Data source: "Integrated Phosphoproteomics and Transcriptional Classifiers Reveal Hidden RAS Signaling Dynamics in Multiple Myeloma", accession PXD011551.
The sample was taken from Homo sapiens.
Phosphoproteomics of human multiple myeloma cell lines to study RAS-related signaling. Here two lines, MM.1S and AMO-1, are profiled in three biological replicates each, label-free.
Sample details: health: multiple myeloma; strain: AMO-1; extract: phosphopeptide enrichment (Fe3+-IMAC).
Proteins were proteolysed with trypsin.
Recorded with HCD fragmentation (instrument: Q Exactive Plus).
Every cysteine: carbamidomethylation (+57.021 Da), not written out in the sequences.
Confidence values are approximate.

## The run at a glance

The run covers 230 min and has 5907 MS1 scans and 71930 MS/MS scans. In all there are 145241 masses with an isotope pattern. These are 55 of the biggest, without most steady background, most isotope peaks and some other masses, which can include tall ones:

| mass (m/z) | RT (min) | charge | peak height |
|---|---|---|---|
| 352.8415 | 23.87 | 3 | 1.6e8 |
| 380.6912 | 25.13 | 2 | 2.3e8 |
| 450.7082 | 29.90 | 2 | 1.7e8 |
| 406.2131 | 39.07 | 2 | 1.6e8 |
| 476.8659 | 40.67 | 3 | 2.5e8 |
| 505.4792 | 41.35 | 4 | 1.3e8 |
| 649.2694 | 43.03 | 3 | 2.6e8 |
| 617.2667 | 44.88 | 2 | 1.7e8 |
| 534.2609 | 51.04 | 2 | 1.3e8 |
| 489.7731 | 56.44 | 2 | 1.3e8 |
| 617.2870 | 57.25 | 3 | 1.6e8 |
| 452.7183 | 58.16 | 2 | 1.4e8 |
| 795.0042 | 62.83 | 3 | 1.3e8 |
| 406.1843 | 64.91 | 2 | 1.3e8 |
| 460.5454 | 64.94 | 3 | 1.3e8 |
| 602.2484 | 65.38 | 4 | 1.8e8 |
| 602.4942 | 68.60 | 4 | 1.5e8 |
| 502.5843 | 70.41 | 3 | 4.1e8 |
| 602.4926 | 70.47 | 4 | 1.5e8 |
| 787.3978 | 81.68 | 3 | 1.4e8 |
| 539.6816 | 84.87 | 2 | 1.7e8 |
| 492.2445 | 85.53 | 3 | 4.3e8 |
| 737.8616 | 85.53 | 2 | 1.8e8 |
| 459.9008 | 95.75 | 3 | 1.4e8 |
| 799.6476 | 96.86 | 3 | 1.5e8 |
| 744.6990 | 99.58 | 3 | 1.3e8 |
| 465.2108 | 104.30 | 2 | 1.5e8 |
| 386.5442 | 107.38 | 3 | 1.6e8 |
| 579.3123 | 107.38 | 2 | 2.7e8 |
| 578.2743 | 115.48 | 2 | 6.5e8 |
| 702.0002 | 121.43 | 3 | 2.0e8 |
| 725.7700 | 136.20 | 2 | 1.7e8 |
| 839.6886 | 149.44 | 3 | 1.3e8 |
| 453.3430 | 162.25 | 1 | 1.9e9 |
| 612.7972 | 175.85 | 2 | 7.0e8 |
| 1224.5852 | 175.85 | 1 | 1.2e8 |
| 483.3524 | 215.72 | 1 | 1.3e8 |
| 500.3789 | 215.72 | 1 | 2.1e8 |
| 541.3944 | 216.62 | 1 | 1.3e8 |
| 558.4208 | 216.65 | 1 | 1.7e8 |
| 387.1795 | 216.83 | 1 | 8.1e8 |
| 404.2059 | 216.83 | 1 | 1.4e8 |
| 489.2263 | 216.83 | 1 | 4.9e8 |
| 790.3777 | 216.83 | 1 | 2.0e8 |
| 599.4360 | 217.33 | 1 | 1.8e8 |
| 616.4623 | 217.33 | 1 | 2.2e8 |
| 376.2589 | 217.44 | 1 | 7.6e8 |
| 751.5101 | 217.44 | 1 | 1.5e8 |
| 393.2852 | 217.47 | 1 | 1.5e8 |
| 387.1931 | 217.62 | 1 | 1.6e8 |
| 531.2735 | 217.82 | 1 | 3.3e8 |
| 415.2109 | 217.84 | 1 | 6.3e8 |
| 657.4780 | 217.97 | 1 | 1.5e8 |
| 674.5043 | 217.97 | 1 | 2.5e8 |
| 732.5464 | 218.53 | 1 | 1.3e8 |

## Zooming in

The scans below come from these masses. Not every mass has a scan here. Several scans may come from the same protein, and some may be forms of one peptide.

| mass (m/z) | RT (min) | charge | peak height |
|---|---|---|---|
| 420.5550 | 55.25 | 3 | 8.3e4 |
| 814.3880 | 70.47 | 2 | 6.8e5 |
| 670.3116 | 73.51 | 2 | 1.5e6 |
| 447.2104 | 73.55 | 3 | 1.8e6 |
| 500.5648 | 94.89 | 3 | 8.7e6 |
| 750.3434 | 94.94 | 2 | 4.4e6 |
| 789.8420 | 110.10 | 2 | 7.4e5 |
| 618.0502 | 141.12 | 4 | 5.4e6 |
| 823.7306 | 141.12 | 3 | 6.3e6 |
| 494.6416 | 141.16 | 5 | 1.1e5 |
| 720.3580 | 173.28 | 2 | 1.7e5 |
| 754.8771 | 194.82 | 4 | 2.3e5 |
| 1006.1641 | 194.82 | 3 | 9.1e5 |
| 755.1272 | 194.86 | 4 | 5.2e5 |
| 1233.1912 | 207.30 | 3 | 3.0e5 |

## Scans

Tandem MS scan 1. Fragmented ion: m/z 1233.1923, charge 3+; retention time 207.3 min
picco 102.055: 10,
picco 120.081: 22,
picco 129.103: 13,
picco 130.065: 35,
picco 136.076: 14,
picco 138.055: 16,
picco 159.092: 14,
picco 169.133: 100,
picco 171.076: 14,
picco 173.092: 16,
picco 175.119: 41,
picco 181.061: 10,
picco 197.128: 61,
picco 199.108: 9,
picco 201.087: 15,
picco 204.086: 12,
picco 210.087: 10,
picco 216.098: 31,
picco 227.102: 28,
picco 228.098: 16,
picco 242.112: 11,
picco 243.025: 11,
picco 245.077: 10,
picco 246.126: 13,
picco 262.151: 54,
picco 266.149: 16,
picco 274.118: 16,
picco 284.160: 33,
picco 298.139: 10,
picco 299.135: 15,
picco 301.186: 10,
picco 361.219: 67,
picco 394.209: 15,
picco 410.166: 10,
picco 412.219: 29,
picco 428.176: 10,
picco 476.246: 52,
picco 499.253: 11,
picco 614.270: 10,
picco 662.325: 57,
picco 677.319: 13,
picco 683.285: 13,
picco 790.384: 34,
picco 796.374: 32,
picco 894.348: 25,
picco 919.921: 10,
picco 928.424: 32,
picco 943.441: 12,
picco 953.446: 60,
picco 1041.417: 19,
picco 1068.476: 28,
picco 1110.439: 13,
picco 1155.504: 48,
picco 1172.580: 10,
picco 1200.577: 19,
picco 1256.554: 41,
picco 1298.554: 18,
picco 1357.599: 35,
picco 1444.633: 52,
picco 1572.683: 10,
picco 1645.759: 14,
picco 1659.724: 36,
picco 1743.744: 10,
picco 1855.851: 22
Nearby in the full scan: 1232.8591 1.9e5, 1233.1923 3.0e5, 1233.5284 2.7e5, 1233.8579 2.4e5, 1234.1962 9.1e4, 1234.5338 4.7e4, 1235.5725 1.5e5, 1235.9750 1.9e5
Matches:
  SWS[Phospho]DRS[Phospho]IFSGIGSTAEPVSQSTTSDYQWDVSR picked at isotope +1, 90%
Annotation:
m/z 169.133: internal PV-CO
m/z 361.219: y3
m/z 197.128: internal PV
m/z 953.446: y7
m/z 662.325: y5
m/z 262.151: y2
m/z 1444.633: y12
m/z 476.246: y4
m/z 1155.504: y9
m/z 1256.554: y10
m/z 175.119: y1
m/z 1659.724: y14
m/z 1357.599: y11
m/z 790.384: y6
m/z 284.160: internal PVS
m/z 928.424: y16^2+
m/z 216.098: internal SQ
m/z 412.219: internal PVSQ
m/z 1068.476: y8
m/z 227.102: internal EP
m/z 894.348: b7-H3PO4
m/z 120.081: imm. F
m/z 1855.851: y16
m/z 1041.417: b8-H3PO4
m/z 1298.554: b11-H3PO4
m/z 173.092: internal TA
m/z 266.149: internal PVS-H2O
m/z 274.118: b2
m/z 201.087: internal AE
m/z 136.076: imm. Y
m/z 159.092: imm. W
m/z 246.126: a2
m/z 499.253: internal PVSQS
m/z 919.921: y16-NH3^2+
m/z 298.139: internal AEP
m/z 1743.744: b16-H3PO4
m/z 1572.683: y13
m/z 614.270: b5-H3PO4
m/z 102.055: imm. E
m/z 199.108: internal EP-CO

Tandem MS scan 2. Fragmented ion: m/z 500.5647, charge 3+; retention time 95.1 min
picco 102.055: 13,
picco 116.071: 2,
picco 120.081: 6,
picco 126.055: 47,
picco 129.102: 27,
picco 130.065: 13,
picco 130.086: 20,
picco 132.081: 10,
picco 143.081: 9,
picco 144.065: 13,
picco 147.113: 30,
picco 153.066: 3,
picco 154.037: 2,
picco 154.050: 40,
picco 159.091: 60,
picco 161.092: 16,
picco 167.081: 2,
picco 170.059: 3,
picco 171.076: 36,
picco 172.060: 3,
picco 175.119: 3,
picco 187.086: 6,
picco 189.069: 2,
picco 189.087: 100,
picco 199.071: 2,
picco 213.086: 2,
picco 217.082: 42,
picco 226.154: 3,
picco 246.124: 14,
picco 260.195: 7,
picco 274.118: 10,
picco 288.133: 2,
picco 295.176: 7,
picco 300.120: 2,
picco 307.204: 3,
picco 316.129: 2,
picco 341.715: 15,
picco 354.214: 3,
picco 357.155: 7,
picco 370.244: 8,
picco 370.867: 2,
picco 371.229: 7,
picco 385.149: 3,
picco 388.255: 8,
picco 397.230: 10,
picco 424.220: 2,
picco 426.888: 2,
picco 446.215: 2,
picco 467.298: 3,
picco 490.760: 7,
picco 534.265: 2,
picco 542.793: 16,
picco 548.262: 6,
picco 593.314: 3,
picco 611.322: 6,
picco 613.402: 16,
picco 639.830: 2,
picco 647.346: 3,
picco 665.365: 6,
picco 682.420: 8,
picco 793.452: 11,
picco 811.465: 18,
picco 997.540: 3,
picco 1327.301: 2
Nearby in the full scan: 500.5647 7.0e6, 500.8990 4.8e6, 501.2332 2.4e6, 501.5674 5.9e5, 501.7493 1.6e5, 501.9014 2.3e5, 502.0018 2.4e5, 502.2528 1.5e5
Matches:
  SETSWES[Phospho]PKQIK, 99%
Annotation:
m/z 189.087: a2
m/z 159.091: imm. W
m/z 217.082: b2
m/z 147.113: y1
m/z 129.102: y1-H2O
m/z 130.086: y1-NH3
m/z 811.465: y7-H3PO4
m/z 542.793: y9-H3PO4^2+
m/z 613.402: y5
m/z 341.715: y6-H3PO4^2+
m/z 246.124: internal SW-CO
m/z 102.055: imm. E
m/z 274.118: internal SW
m/z 370.244: y3-H2O
m/z 682.420: y6-H3PO4
m/z 388.255: y3
m/z 260.195: y2
m/z 371.229: y3-NH3
m/z 548.262: y8^2+
m/z 467.298: internal PKQI
m/z 997.540: y8-H3PO4
m/z 593.314: y10-H3PO4^2+
m/z 354.214: internal PKQ
m/z 226.154: internal PK
m/z 307.204: y5^2+
m/z 446.215: y7-H2O^2+
m/z 199.071: b2-H2O
m/z 288.133: internal WE-CO
m/z 316.129: internal WE
m/z 300.120: b3-H2O

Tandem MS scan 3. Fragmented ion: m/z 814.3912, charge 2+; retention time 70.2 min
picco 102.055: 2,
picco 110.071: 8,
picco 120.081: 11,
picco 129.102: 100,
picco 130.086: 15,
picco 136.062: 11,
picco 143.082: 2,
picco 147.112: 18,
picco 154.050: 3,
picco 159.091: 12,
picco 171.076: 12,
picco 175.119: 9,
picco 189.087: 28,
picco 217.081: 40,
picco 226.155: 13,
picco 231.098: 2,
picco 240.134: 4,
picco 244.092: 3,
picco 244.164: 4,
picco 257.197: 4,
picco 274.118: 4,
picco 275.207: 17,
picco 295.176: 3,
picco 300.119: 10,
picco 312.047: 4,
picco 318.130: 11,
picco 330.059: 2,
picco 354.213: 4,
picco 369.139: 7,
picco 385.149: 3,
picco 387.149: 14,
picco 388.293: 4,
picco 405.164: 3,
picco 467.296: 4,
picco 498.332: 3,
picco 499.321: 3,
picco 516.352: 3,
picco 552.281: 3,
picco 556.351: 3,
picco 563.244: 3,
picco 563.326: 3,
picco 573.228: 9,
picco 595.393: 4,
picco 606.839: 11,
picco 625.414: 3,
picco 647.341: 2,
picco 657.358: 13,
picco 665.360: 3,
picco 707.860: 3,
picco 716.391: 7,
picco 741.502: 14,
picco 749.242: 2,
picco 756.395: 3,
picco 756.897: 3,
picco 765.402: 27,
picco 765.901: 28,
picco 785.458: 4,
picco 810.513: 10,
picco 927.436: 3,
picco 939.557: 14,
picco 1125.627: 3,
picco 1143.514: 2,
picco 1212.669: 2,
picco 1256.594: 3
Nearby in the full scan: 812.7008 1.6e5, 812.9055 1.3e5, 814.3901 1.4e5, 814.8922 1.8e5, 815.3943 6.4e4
Compared with scan 2, this peptide measures about 128.10 Da heavier. Recurring here: that scan's b2 and y1. Moved by the same mass: scan 2's y2 to 388.293 (y3 here), y3 to 516.352 (y4 here), y5 to 741.502 (y6 here).
Matches:
  SETSWES[Phospho]PKQIKK, 99%
Annotation:
m/z 129.102: y1-H2O
m/z 217.081: b2
m/z 765.901: precursor-H3PO4^2+ M+1
m/z 189.087: a2
m/z 765.402: precursor-H3PO4^2+
m/z 147.112: y1
m/z 275.207: y2
m/z 130.086: y1-NH3
m/z 387.149: b4-H2O
m/z 939.557: y8-H3PO4
m/z 741.502: y6
m/z 226.155: internal PK
m/z 657.358: y11-H3PO4^2+
m/z 159.091: imm. W
m/z 606.839: y10-H3PO4^2+
m/z 318.130: b3
m/z 300.119: b3-H2O
m/z 810.513: y7-H3PO4
m/z 573.228: b5-H2O
m/z 257.197: y2-H2O
m/z 467.296: internal PKQI
m/z 595.393: internal PKQIK
m/z 274.118: internal SW
m/z 354.213: internal PKQ
m/z 388.293: y3
m/z 405.164: b4
m/z 499.321: y4-NH3
m/z 563.326: y9-H3PO4^2+
m/z 1125.627: y9-H3PO4
m/z 516.352: y4
m/z 231.098: internal ET
m/z 102.055: imm. E
m/z 1212.669: y10-H3PO4

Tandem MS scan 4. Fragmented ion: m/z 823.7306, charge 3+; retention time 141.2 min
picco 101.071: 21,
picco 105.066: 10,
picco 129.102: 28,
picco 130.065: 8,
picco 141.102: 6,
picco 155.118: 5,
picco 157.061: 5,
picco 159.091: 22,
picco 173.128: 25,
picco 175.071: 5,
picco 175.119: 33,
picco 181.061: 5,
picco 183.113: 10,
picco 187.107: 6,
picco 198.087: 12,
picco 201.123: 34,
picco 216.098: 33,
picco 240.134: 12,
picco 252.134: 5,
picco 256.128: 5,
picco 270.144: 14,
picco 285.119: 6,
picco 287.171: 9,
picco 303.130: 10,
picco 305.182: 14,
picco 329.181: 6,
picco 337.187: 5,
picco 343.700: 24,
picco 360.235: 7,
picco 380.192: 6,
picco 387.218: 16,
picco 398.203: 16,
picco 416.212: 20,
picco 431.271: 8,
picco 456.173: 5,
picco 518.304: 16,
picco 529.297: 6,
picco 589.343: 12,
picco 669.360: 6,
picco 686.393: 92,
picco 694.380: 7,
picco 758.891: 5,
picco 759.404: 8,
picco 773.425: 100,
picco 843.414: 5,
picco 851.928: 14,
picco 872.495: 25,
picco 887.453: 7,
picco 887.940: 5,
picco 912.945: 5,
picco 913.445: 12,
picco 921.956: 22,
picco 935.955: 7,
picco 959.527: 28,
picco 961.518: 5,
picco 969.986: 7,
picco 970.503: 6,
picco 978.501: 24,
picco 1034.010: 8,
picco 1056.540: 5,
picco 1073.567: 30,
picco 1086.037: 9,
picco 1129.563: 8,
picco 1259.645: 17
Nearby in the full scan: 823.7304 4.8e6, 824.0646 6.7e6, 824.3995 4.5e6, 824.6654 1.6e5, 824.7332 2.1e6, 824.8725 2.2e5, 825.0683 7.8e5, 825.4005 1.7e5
Matches:
  LSSQIS[Phospho]AGEEKWNSVSPASAGKR, 99%
Annotation:
m/z 773.425: y8
m/z 686.393: y7
m/z 201.123: b2
m/z 216.098: internal SQ
m/z 175.119: y1
m/z 1073.567: y11
m/z 959.527: y10
m/z 872.495: y9
m/z 173.128: a2
m/z 343.700: y7^2+
m/z 978.501: y19-H3PO4^2+
m/z 159.091: imm. W
m/z 921.956: y18-H3PO4^2+
m/z 101.071: imm. Q
m/z 416.212: b4
m/z 1259.645: y12
m/z 387.218: y8^2+
m/z 518.304: y5
m/z 398.203: b4-H2O
m/z 270.144: b3-H2O
m/z 851.928: y16^2+
m/z 198.087: internal SQ-H2O
m/z 589.343: y6
m/z 303.130: internal SSQ
m/z 183.113: b2-H2O
m/z 1086.037: y21-H3PO4^2+
m/z 1129.563: y22-H3PO4^2+
m/z 431.271: y4
m/z 694.380: y13^2+
m/z 360.235: y3
m/z 887.453: y17^2+
m/z 285.119: internal SSQ-H2O
m/z 187.107: internal SV
m/z 669.360: b7-H3PO4
m/z 529.297: b5
m/z 329.181: internal SQI
m/z 256.128: internal SPA
m/z 758.891: y14^2+
m/z 157.061: internal SS-H2O
m/z 843.414: b16-H3PO4^2+
m/z 1056.540: y11-NH3
m/z 175.071: internal SS

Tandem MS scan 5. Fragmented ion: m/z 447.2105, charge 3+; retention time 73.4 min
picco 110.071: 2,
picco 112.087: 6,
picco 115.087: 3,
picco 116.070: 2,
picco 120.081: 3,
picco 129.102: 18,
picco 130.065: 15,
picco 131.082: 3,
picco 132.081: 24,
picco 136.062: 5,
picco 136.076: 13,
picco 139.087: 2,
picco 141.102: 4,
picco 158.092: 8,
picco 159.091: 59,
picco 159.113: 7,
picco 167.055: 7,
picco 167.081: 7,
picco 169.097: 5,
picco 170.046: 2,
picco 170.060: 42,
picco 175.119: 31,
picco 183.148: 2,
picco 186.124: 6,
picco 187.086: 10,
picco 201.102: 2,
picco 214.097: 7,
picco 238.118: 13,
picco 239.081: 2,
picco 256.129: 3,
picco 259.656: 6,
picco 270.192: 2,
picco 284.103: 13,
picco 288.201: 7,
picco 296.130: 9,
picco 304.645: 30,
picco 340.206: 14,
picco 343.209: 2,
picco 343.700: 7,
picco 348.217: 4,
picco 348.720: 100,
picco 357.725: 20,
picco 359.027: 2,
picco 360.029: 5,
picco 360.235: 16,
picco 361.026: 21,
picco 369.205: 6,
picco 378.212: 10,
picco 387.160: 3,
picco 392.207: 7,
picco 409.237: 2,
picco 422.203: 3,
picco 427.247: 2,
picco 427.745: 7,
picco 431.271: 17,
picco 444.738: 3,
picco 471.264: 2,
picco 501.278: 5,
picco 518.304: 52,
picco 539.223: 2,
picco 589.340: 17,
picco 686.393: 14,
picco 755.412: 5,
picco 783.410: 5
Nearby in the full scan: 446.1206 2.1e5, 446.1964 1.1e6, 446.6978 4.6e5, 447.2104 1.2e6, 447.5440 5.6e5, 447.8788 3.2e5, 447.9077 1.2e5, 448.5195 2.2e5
Compared with scan 4, this peptide measures about 1129.56 Da lighter. Recurring here: that scan's y1, y3, y4, y5, y6, y7 and y7^2+.
Matches:
  WNSVS[Phospho]PASAGKR, 99%
Annotation:
m/z 159.091: imm. W
m/z 518.304: y5
m/z 175.119: y1
m/z 589.340: y6
m/z 431.271: y4
m/z 360.235: y3
m/z 686.393: y7
m/z 284.103: b2-NH3
m/z 238.118: internal PAS-H2O
m/z 378.212: y8-H3PO4^2+
m/z 158.092: y1-NH3
m/z 343.700: y7^2+
m/z 427.745: y9-H3PO4^2+
m/z 259.656: y5^2+
m/z 112.087: imm. R-NH3
m/z 501.278: y5-NH3
m/z 755.412: y8-H3PO4
m/z 256.129: internal PAS
m/z 343.209: y3-NH3
m/z 471.264: y10-H3PO4^2+

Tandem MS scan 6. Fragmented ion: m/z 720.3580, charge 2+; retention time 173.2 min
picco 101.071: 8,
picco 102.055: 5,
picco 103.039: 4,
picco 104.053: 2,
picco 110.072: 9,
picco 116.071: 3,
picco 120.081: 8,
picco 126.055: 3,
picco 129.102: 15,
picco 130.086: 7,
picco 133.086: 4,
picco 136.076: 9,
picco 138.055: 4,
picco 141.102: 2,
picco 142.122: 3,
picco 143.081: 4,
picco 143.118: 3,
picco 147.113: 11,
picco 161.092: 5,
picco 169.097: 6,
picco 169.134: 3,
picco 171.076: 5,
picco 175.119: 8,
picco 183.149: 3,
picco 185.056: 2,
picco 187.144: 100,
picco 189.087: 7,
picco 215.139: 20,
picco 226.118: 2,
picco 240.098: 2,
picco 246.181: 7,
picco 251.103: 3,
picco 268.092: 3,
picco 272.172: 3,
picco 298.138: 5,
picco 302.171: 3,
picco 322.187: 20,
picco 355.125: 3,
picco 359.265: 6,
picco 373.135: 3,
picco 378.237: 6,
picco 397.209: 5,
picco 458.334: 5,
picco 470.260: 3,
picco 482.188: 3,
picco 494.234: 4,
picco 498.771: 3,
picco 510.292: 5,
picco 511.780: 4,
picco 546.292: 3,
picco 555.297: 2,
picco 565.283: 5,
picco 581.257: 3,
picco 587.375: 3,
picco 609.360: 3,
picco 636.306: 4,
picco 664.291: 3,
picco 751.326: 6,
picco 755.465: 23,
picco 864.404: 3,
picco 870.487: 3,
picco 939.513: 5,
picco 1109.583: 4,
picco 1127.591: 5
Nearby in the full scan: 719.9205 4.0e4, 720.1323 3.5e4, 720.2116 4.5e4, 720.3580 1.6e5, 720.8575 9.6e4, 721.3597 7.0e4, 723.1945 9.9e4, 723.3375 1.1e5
Matches:
  TISTS[Phospho]DPAEVLVK, 95%
Annotation:
m/z 187.144: a2
m/z 755.465: y7
m/z 215.139: b2
m/z 129.102: y1-H2O
m/z 147.113: y1
m/z 130.086: y1-NH3
m/z 246.181: y2
m/z 189.087: internal ST
m/z 359.265: y3
m/z 378.237: y7^2+
m/z 169.097: internal PA
m/z 298.138: internal PAE
m/z 397.209: internal PAEV
m/z 102.055: imm. E
m/z 458.334: y4
m/z 1127.591: y11-H3PO4
m/z 939.513: y9-H3PO4
m/z 171.076: internal ST-H2O
m/z 161.092: internal ST-CO
m/z 510.292: internal PAEVL
m/z 470.260: y9-H3PO4^2+
m/z 302.171: b3
m/z 609.360: internal PAEVLV
m/z 870.487: y8
m/z 587.375: y5
m/z 141.102: internal PA-CO

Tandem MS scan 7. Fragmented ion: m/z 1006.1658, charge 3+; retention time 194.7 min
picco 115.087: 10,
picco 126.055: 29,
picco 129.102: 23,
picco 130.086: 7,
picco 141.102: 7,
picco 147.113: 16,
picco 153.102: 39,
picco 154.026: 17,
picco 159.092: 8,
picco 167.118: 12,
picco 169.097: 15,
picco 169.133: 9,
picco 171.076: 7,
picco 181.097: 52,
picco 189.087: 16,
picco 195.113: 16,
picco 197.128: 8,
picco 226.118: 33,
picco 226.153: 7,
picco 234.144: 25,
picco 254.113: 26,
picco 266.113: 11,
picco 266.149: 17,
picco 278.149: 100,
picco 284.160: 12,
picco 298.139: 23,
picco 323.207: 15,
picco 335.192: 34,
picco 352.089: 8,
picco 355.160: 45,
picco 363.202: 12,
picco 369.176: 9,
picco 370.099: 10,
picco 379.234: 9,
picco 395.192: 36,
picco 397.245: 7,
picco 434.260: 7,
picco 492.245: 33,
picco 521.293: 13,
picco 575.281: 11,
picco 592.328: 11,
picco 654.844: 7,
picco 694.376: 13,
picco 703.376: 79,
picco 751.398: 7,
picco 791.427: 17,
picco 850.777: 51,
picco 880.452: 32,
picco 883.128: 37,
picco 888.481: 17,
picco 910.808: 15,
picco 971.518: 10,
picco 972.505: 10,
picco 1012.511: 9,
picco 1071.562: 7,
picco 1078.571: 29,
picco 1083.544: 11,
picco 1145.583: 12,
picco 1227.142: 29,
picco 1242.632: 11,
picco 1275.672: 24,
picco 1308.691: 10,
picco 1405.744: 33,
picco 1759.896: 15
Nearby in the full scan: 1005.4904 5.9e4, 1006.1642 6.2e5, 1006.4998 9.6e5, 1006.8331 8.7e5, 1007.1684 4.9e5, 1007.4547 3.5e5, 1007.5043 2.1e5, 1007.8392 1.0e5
Matches:
  STT[Phospho]PPPAEPVSLPQEPPKAFSWASVTSK, 85%
  S[Phospho]TTPPPAEPVSLPQEPPKAFSWASVTSK, 10%
Annotation (best match):
m/z 703.376: y13^2+
m/z 355.160: internal PQE
m/z 883.128: y25^3+
m/z 395.192: internal PPAE
m/z 335.192: y3
m/z 1405.744: y13
m/z 492.245: internal PPPAE
m/z 880.452: y16^2+
m/z 1078.571: y20^2+
m/z 1227.142: y23^2+
m/z 234.144: y2
m/z 1275.672: y24^2+
m/z 129.102: y1-H2O
m/z 298.139: internal PAE
m/z 266.149: internal PPA
m/z 189.087: b2
m/z 147.113: y1
m/z 323.207: internal PPK
m/z 1759.896: y16
m/z 694.376: y13-H2O^2+
m/z 521.293: y5
m/z 284.160: internal PVS
m/z 363.202: internal PPPA
m/z 1083.544: y10
m/z 592.328: y6
m/z 370.099: b3
m/z 1308.691: y12
m/z 1012.511: y9
m/z 369.176: b4-H3PO4
m/z 352.089: b3-H2O
m/z 434.260: y4
m/z 171.076: b2-H2O
m/z 654.844: y12^2+
m/z 397.245: internal PVSL
m/z 130.086: y1-NH3

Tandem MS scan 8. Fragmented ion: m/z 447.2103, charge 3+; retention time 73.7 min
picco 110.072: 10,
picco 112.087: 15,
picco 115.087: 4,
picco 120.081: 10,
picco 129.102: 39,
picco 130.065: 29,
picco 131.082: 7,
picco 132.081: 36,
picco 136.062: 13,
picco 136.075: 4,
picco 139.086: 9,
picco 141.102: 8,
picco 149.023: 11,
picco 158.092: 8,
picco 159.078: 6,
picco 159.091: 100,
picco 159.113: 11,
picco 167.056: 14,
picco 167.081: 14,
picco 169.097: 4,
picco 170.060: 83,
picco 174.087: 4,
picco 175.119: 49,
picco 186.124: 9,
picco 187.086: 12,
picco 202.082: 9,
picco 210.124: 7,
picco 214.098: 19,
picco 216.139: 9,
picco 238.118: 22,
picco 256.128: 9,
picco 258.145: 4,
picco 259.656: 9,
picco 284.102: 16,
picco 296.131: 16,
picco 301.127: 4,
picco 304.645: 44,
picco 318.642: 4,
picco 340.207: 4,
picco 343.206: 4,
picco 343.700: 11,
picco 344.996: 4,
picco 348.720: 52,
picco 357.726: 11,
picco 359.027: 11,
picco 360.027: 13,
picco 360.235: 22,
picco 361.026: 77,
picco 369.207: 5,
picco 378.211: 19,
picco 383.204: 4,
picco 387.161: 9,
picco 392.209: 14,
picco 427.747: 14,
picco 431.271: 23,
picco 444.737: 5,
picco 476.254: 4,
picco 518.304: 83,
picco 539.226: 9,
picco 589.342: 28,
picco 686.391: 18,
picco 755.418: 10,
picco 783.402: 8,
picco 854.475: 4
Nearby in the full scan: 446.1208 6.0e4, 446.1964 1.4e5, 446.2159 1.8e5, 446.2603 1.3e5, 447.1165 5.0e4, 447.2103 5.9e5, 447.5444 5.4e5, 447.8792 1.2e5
The same precursor as scan 5 and at about the same time. The peaks in common include scan 5's y1, y3, y4, y5, y5^2+, y6, y7 and y7^2+.
Matches:
  WNSVS[Phospho]PASAGKR, 99%
Annotation:
m/z 159.091: imm. W
m/z 518.304: y5
m/z 175.119: y1
m/z 589.342: y6
m/z 431.271: y4
m/z 238.118: internal PAS-H2O
m/z 360.235: y3
m/z 378.211: y8-H3PO4^2+
m/z 686.391: y7
m/z 284.102: b2-NH3
m/z 112.087: imm. R-NH3
m/z 427.747: y9-H3PO4^2+
m/z 343.700: y7^2+
m/z 755.418: y8-H3PO4
m/z 256.128: internal PAS
m/z 216.139: y4^2+
m/z 259.656: y5^2+
m/z 158.092: y1-NH3
m/z 301.127: b2
m/z 343.206: y3-NH3
m/z 854.475: y9-H3PO4

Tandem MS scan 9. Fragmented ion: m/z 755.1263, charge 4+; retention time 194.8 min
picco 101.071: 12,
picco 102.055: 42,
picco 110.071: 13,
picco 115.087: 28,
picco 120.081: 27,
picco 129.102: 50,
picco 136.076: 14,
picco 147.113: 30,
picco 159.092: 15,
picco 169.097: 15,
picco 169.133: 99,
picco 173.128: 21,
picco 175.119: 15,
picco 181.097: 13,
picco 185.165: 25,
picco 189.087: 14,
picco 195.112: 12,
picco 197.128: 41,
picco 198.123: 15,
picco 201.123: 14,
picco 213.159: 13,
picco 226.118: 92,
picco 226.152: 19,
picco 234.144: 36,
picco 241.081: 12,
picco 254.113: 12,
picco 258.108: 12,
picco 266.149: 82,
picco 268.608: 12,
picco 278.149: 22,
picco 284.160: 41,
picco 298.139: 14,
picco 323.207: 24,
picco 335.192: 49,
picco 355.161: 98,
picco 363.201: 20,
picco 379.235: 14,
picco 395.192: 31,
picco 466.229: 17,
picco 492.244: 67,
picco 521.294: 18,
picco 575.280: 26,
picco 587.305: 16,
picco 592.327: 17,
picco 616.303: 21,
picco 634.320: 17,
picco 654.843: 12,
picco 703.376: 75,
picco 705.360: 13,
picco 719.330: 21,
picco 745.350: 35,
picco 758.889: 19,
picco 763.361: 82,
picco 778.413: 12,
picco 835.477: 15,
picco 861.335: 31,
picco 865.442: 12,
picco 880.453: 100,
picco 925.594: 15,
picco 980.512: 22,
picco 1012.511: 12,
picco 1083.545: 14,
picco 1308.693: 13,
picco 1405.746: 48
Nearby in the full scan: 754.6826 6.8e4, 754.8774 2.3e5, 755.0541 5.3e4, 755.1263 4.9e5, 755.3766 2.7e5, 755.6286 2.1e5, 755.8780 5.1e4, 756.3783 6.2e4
Matches:
  STT[Phospho]PPPAEPVSLPQEPPKAFSWASVTSK picked at isotope +1, 90%
Annotation:
m/z 880.453: y16^2+
m/z 355.161: internal PQE
m/z 266.149: internal PPA
m/z 763.361: b8-H3PO4
m/z 703.376: y13^2+
m/z 492.244: internal PPPAE
m/z 129.102: y1-H2O
m/z 335.192: y3
m/z 1405.746: y13
m/z 102.055: imm. E
m/z 284.160: internal PVS
m/z 234.144: y2
m/z 395.192: internal PPAE
m/z 861.335: b8
m/z 147.113: y1
m/z 120.081: imm. F
m/z 323.207: internal PPK
m/z 980.512: y18^2+
m/z 363.201: internal PPPA
m/z 758.889: y14-H2O^2+
m/z 521.294: y5
m/z 592.327: y6
m/z 466.229: b5-H3PO4
m/z 634.320: b7-H3PO4
m/z 587.305: y16^3+
m/z 189.087: b2
m/z 1083.545: y10
m/z 298.139: internal PAE
m/z 1308.693: y12
m/z 1012.511: y9
m/z 101.071: imm. Q
m/z 778.413: y7
m/z 865.442: y8

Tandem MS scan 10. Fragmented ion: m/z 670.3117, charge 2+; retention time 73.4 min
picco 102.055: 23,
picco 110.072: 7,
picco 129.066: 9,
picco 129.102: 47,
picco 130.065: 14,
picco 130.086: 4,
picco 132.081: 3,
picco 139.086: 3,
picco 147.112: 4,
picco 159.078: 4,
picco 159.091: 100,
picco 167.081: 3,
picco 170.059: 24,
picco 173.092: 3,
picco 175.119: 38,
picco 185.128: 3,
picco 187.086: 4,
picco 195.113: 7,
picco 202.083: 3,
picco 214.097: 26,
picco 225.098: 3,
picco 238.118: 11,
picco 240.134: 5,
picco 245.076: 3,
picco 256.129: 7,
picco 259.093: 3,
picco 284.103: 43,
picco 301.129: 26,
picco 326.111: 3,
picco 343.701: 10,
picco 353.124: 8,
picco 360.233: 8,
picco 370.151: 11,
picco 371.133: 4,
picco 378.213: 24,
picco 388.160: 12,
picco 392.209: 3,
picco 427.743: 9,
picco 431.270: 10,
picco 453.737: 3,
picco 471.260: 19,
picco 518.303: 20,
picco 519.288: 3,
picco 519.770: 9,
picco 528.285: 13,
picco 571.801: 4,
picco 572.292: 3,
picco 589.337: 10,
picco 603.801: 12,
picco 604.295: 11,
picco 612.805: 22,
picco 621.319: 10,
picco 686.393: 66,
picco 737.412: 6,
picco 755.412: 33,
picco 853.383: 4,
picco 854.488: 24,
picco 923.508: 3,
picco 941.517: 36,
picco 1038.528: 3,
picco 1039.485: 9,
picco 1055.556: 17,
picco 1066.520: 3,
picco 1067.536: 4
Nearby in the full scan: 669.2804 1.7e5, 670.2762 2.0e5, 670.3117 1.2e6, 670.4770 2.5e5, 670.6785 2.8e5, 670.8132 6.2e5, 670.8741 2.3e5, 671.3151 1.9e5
The same neutral mass as scan 8, in a different charge state and at about the same time. The peaks in common include that scan's b2, y1, y3, y4, y5, y6, y7 and y7^2+.
Matches:
  WNSVS[Phospho]PASAGKR, 99%
Annotation:
m/z 159.091: imm. W
m/z 686.393: y7
m/z 284.103: b2-NH3
m/z 175.119: y1
m/z 941.517: y10-H3PO4
m/z 755.412: y8-H3PO4
m/z 301.129: b2
m/z 854.488: y9-H3PO4
m/z 378.213: y8-H3PO4^2+
m/z 518.303: y5
m/z 471.260: y10-H3PO4^2+
m/z 1055.556: y11-H3PO4
m/z 528.285: y11-H3PO4^2+
m/z 388.160: b3
m/z 370.151: b3-H2O
m/z 238.118: internal PAS-H2O
m/z 621.319: precursor-H3PO4^2+
m/z 343.701: y7^2+
m/z 589.337: y6
m/z 431.270: y4
m/z 129.066: internal AG
m/z 427.743: y9-H3PO4^2+
m/z 1039.485: y10
m/z 360.233: y3
m/z 256.129: internal PAS
m/z 371.133: b3-NH3
m/z 853.383: y8
m/z 1067.536: b11-H3PO4
m/z 202.083: internal NS

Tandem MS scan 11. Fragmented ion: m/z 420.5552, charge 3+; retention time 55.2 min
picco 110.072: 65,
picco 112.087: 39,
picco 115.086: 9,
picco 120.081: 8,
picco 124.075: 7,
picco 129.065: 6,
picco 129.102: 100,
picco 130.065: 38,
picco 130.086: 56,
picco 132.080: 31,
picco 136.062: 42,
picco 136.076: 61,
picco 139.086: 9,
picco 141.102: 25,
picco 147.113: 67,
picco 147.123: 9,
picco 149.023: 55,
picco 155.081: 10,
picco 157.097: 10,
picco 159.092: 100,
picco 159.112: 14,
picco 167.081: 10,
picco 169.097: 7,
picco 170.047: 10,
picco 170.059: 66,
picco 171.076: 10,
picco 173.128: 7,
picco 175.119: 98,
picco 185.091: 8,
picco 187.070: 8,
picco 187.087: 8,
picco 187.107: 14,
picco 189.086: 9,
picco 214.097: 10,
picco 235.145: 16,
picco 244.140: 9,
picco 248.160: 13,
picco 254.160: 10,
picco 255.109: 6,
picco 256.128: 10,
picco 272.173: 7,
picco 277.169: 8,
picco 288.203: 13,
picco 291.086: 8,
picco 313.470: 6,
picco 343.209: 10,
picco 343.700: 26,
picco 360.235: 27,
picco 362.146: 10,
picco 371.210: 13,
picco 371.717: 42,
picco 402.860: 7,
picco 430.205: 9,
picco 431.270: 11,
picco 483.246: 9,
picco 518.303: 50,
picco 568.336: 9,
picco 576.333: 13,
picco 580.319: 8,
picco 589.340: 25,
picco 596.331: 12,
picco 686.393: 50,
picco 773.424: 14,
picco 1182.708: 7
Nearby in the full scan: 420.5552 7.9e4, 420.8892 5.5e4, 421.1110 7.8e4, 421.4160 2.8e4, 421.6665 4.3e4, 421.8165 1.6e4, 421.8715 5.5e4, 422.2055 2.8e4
Relative to scan 10, the neutral mass is about 79.97 Da lighter. Recurring here: that scan's y1, y3, y4, y5, y6, y7 and y7^2+. Moved by the same mass: scan 10's y8 to 773.424.
Matches:
  WNSVSPASAGKR, 99%
Annotation:
m/z 159.092: imm. W
m/z 175.119: y1
m/z 686.393: y7
m/z 518.303: y5
m/z 112.087: imm. R-NH3
m/z 360.235: y3
m/z 343.700: y7^2+
m/z 589.340: y6
m/z 773.424: y8
m/z 431.270: y4
m/z 256.128: internal SPA
m/z 343.209: y3-NH3

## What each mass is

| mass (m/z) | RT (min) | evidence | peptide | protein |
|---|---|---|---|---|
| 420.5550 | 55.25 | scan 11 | WNSVSPASAGKR | MTDH |
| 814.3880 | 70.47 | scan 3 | SETSWES[Phospho]PKQIKK | MTDH |
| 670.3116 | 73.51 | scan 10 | WNSVS[Phospho]PASAGKR | MTDH |
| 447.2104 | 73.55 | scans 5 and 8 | WNSVS[Phospho]PASAGKR | MTDH |
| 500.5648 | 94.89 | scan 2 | SETSWES[Phospho]PKQIK | MTDH |
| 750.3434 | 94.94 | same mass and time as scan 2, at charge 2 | SETSWES[Phospho]PKQIK | MTDH |
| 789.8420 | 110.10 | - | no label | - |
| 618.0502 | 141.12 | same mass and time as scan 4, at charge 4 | LSSQIS[Phospho]AGEEKWNSVSPASAGKR | MTDH |
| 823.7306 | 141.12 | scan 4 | LSSQIS[Phospho]AGEEKWNSVSPASAGKR | MTDH |
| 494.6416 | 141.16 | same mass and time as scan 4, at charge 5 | LSSQIS[Phospho]AGEEKWNSVSPASAGKR | MTDH |
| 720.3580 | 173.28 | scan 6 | TISTS[Phospho]DPAEVLVK | MTDH |
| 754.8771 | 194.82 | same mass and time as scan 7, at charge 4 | STT[Phospho]PPPAEPVSLPQEPPKAFSWASVTSK (site uncertain) | G3BP2 |
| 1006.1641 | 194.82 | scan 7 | STT[Phospho]PPPAEPVSLPQEPPKAFSWASVTSK (site uncertain) | G3BP2 |
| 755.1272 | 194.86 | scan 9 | STT[Phospho]PPPAEPVSLPQEPPKAFSWASVTSK picked at isotope +1 | G3BP2 |
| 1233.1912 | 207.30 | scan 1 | SWS[Phospho]DRS[Phospho]IFSGIGSTAEPVSQSTTSDYQWDVSR picked at isotope +1 | MTDH |

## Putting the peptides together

- Scans 1, 2, 3, 4, 5, 6, 8, 10 and 11: 6 peptides of Protein LYRIC (MTDH, Q86UE4). These scans cover residues 293-315, 339-370, 492-504 and 562-574 of its 582 residues.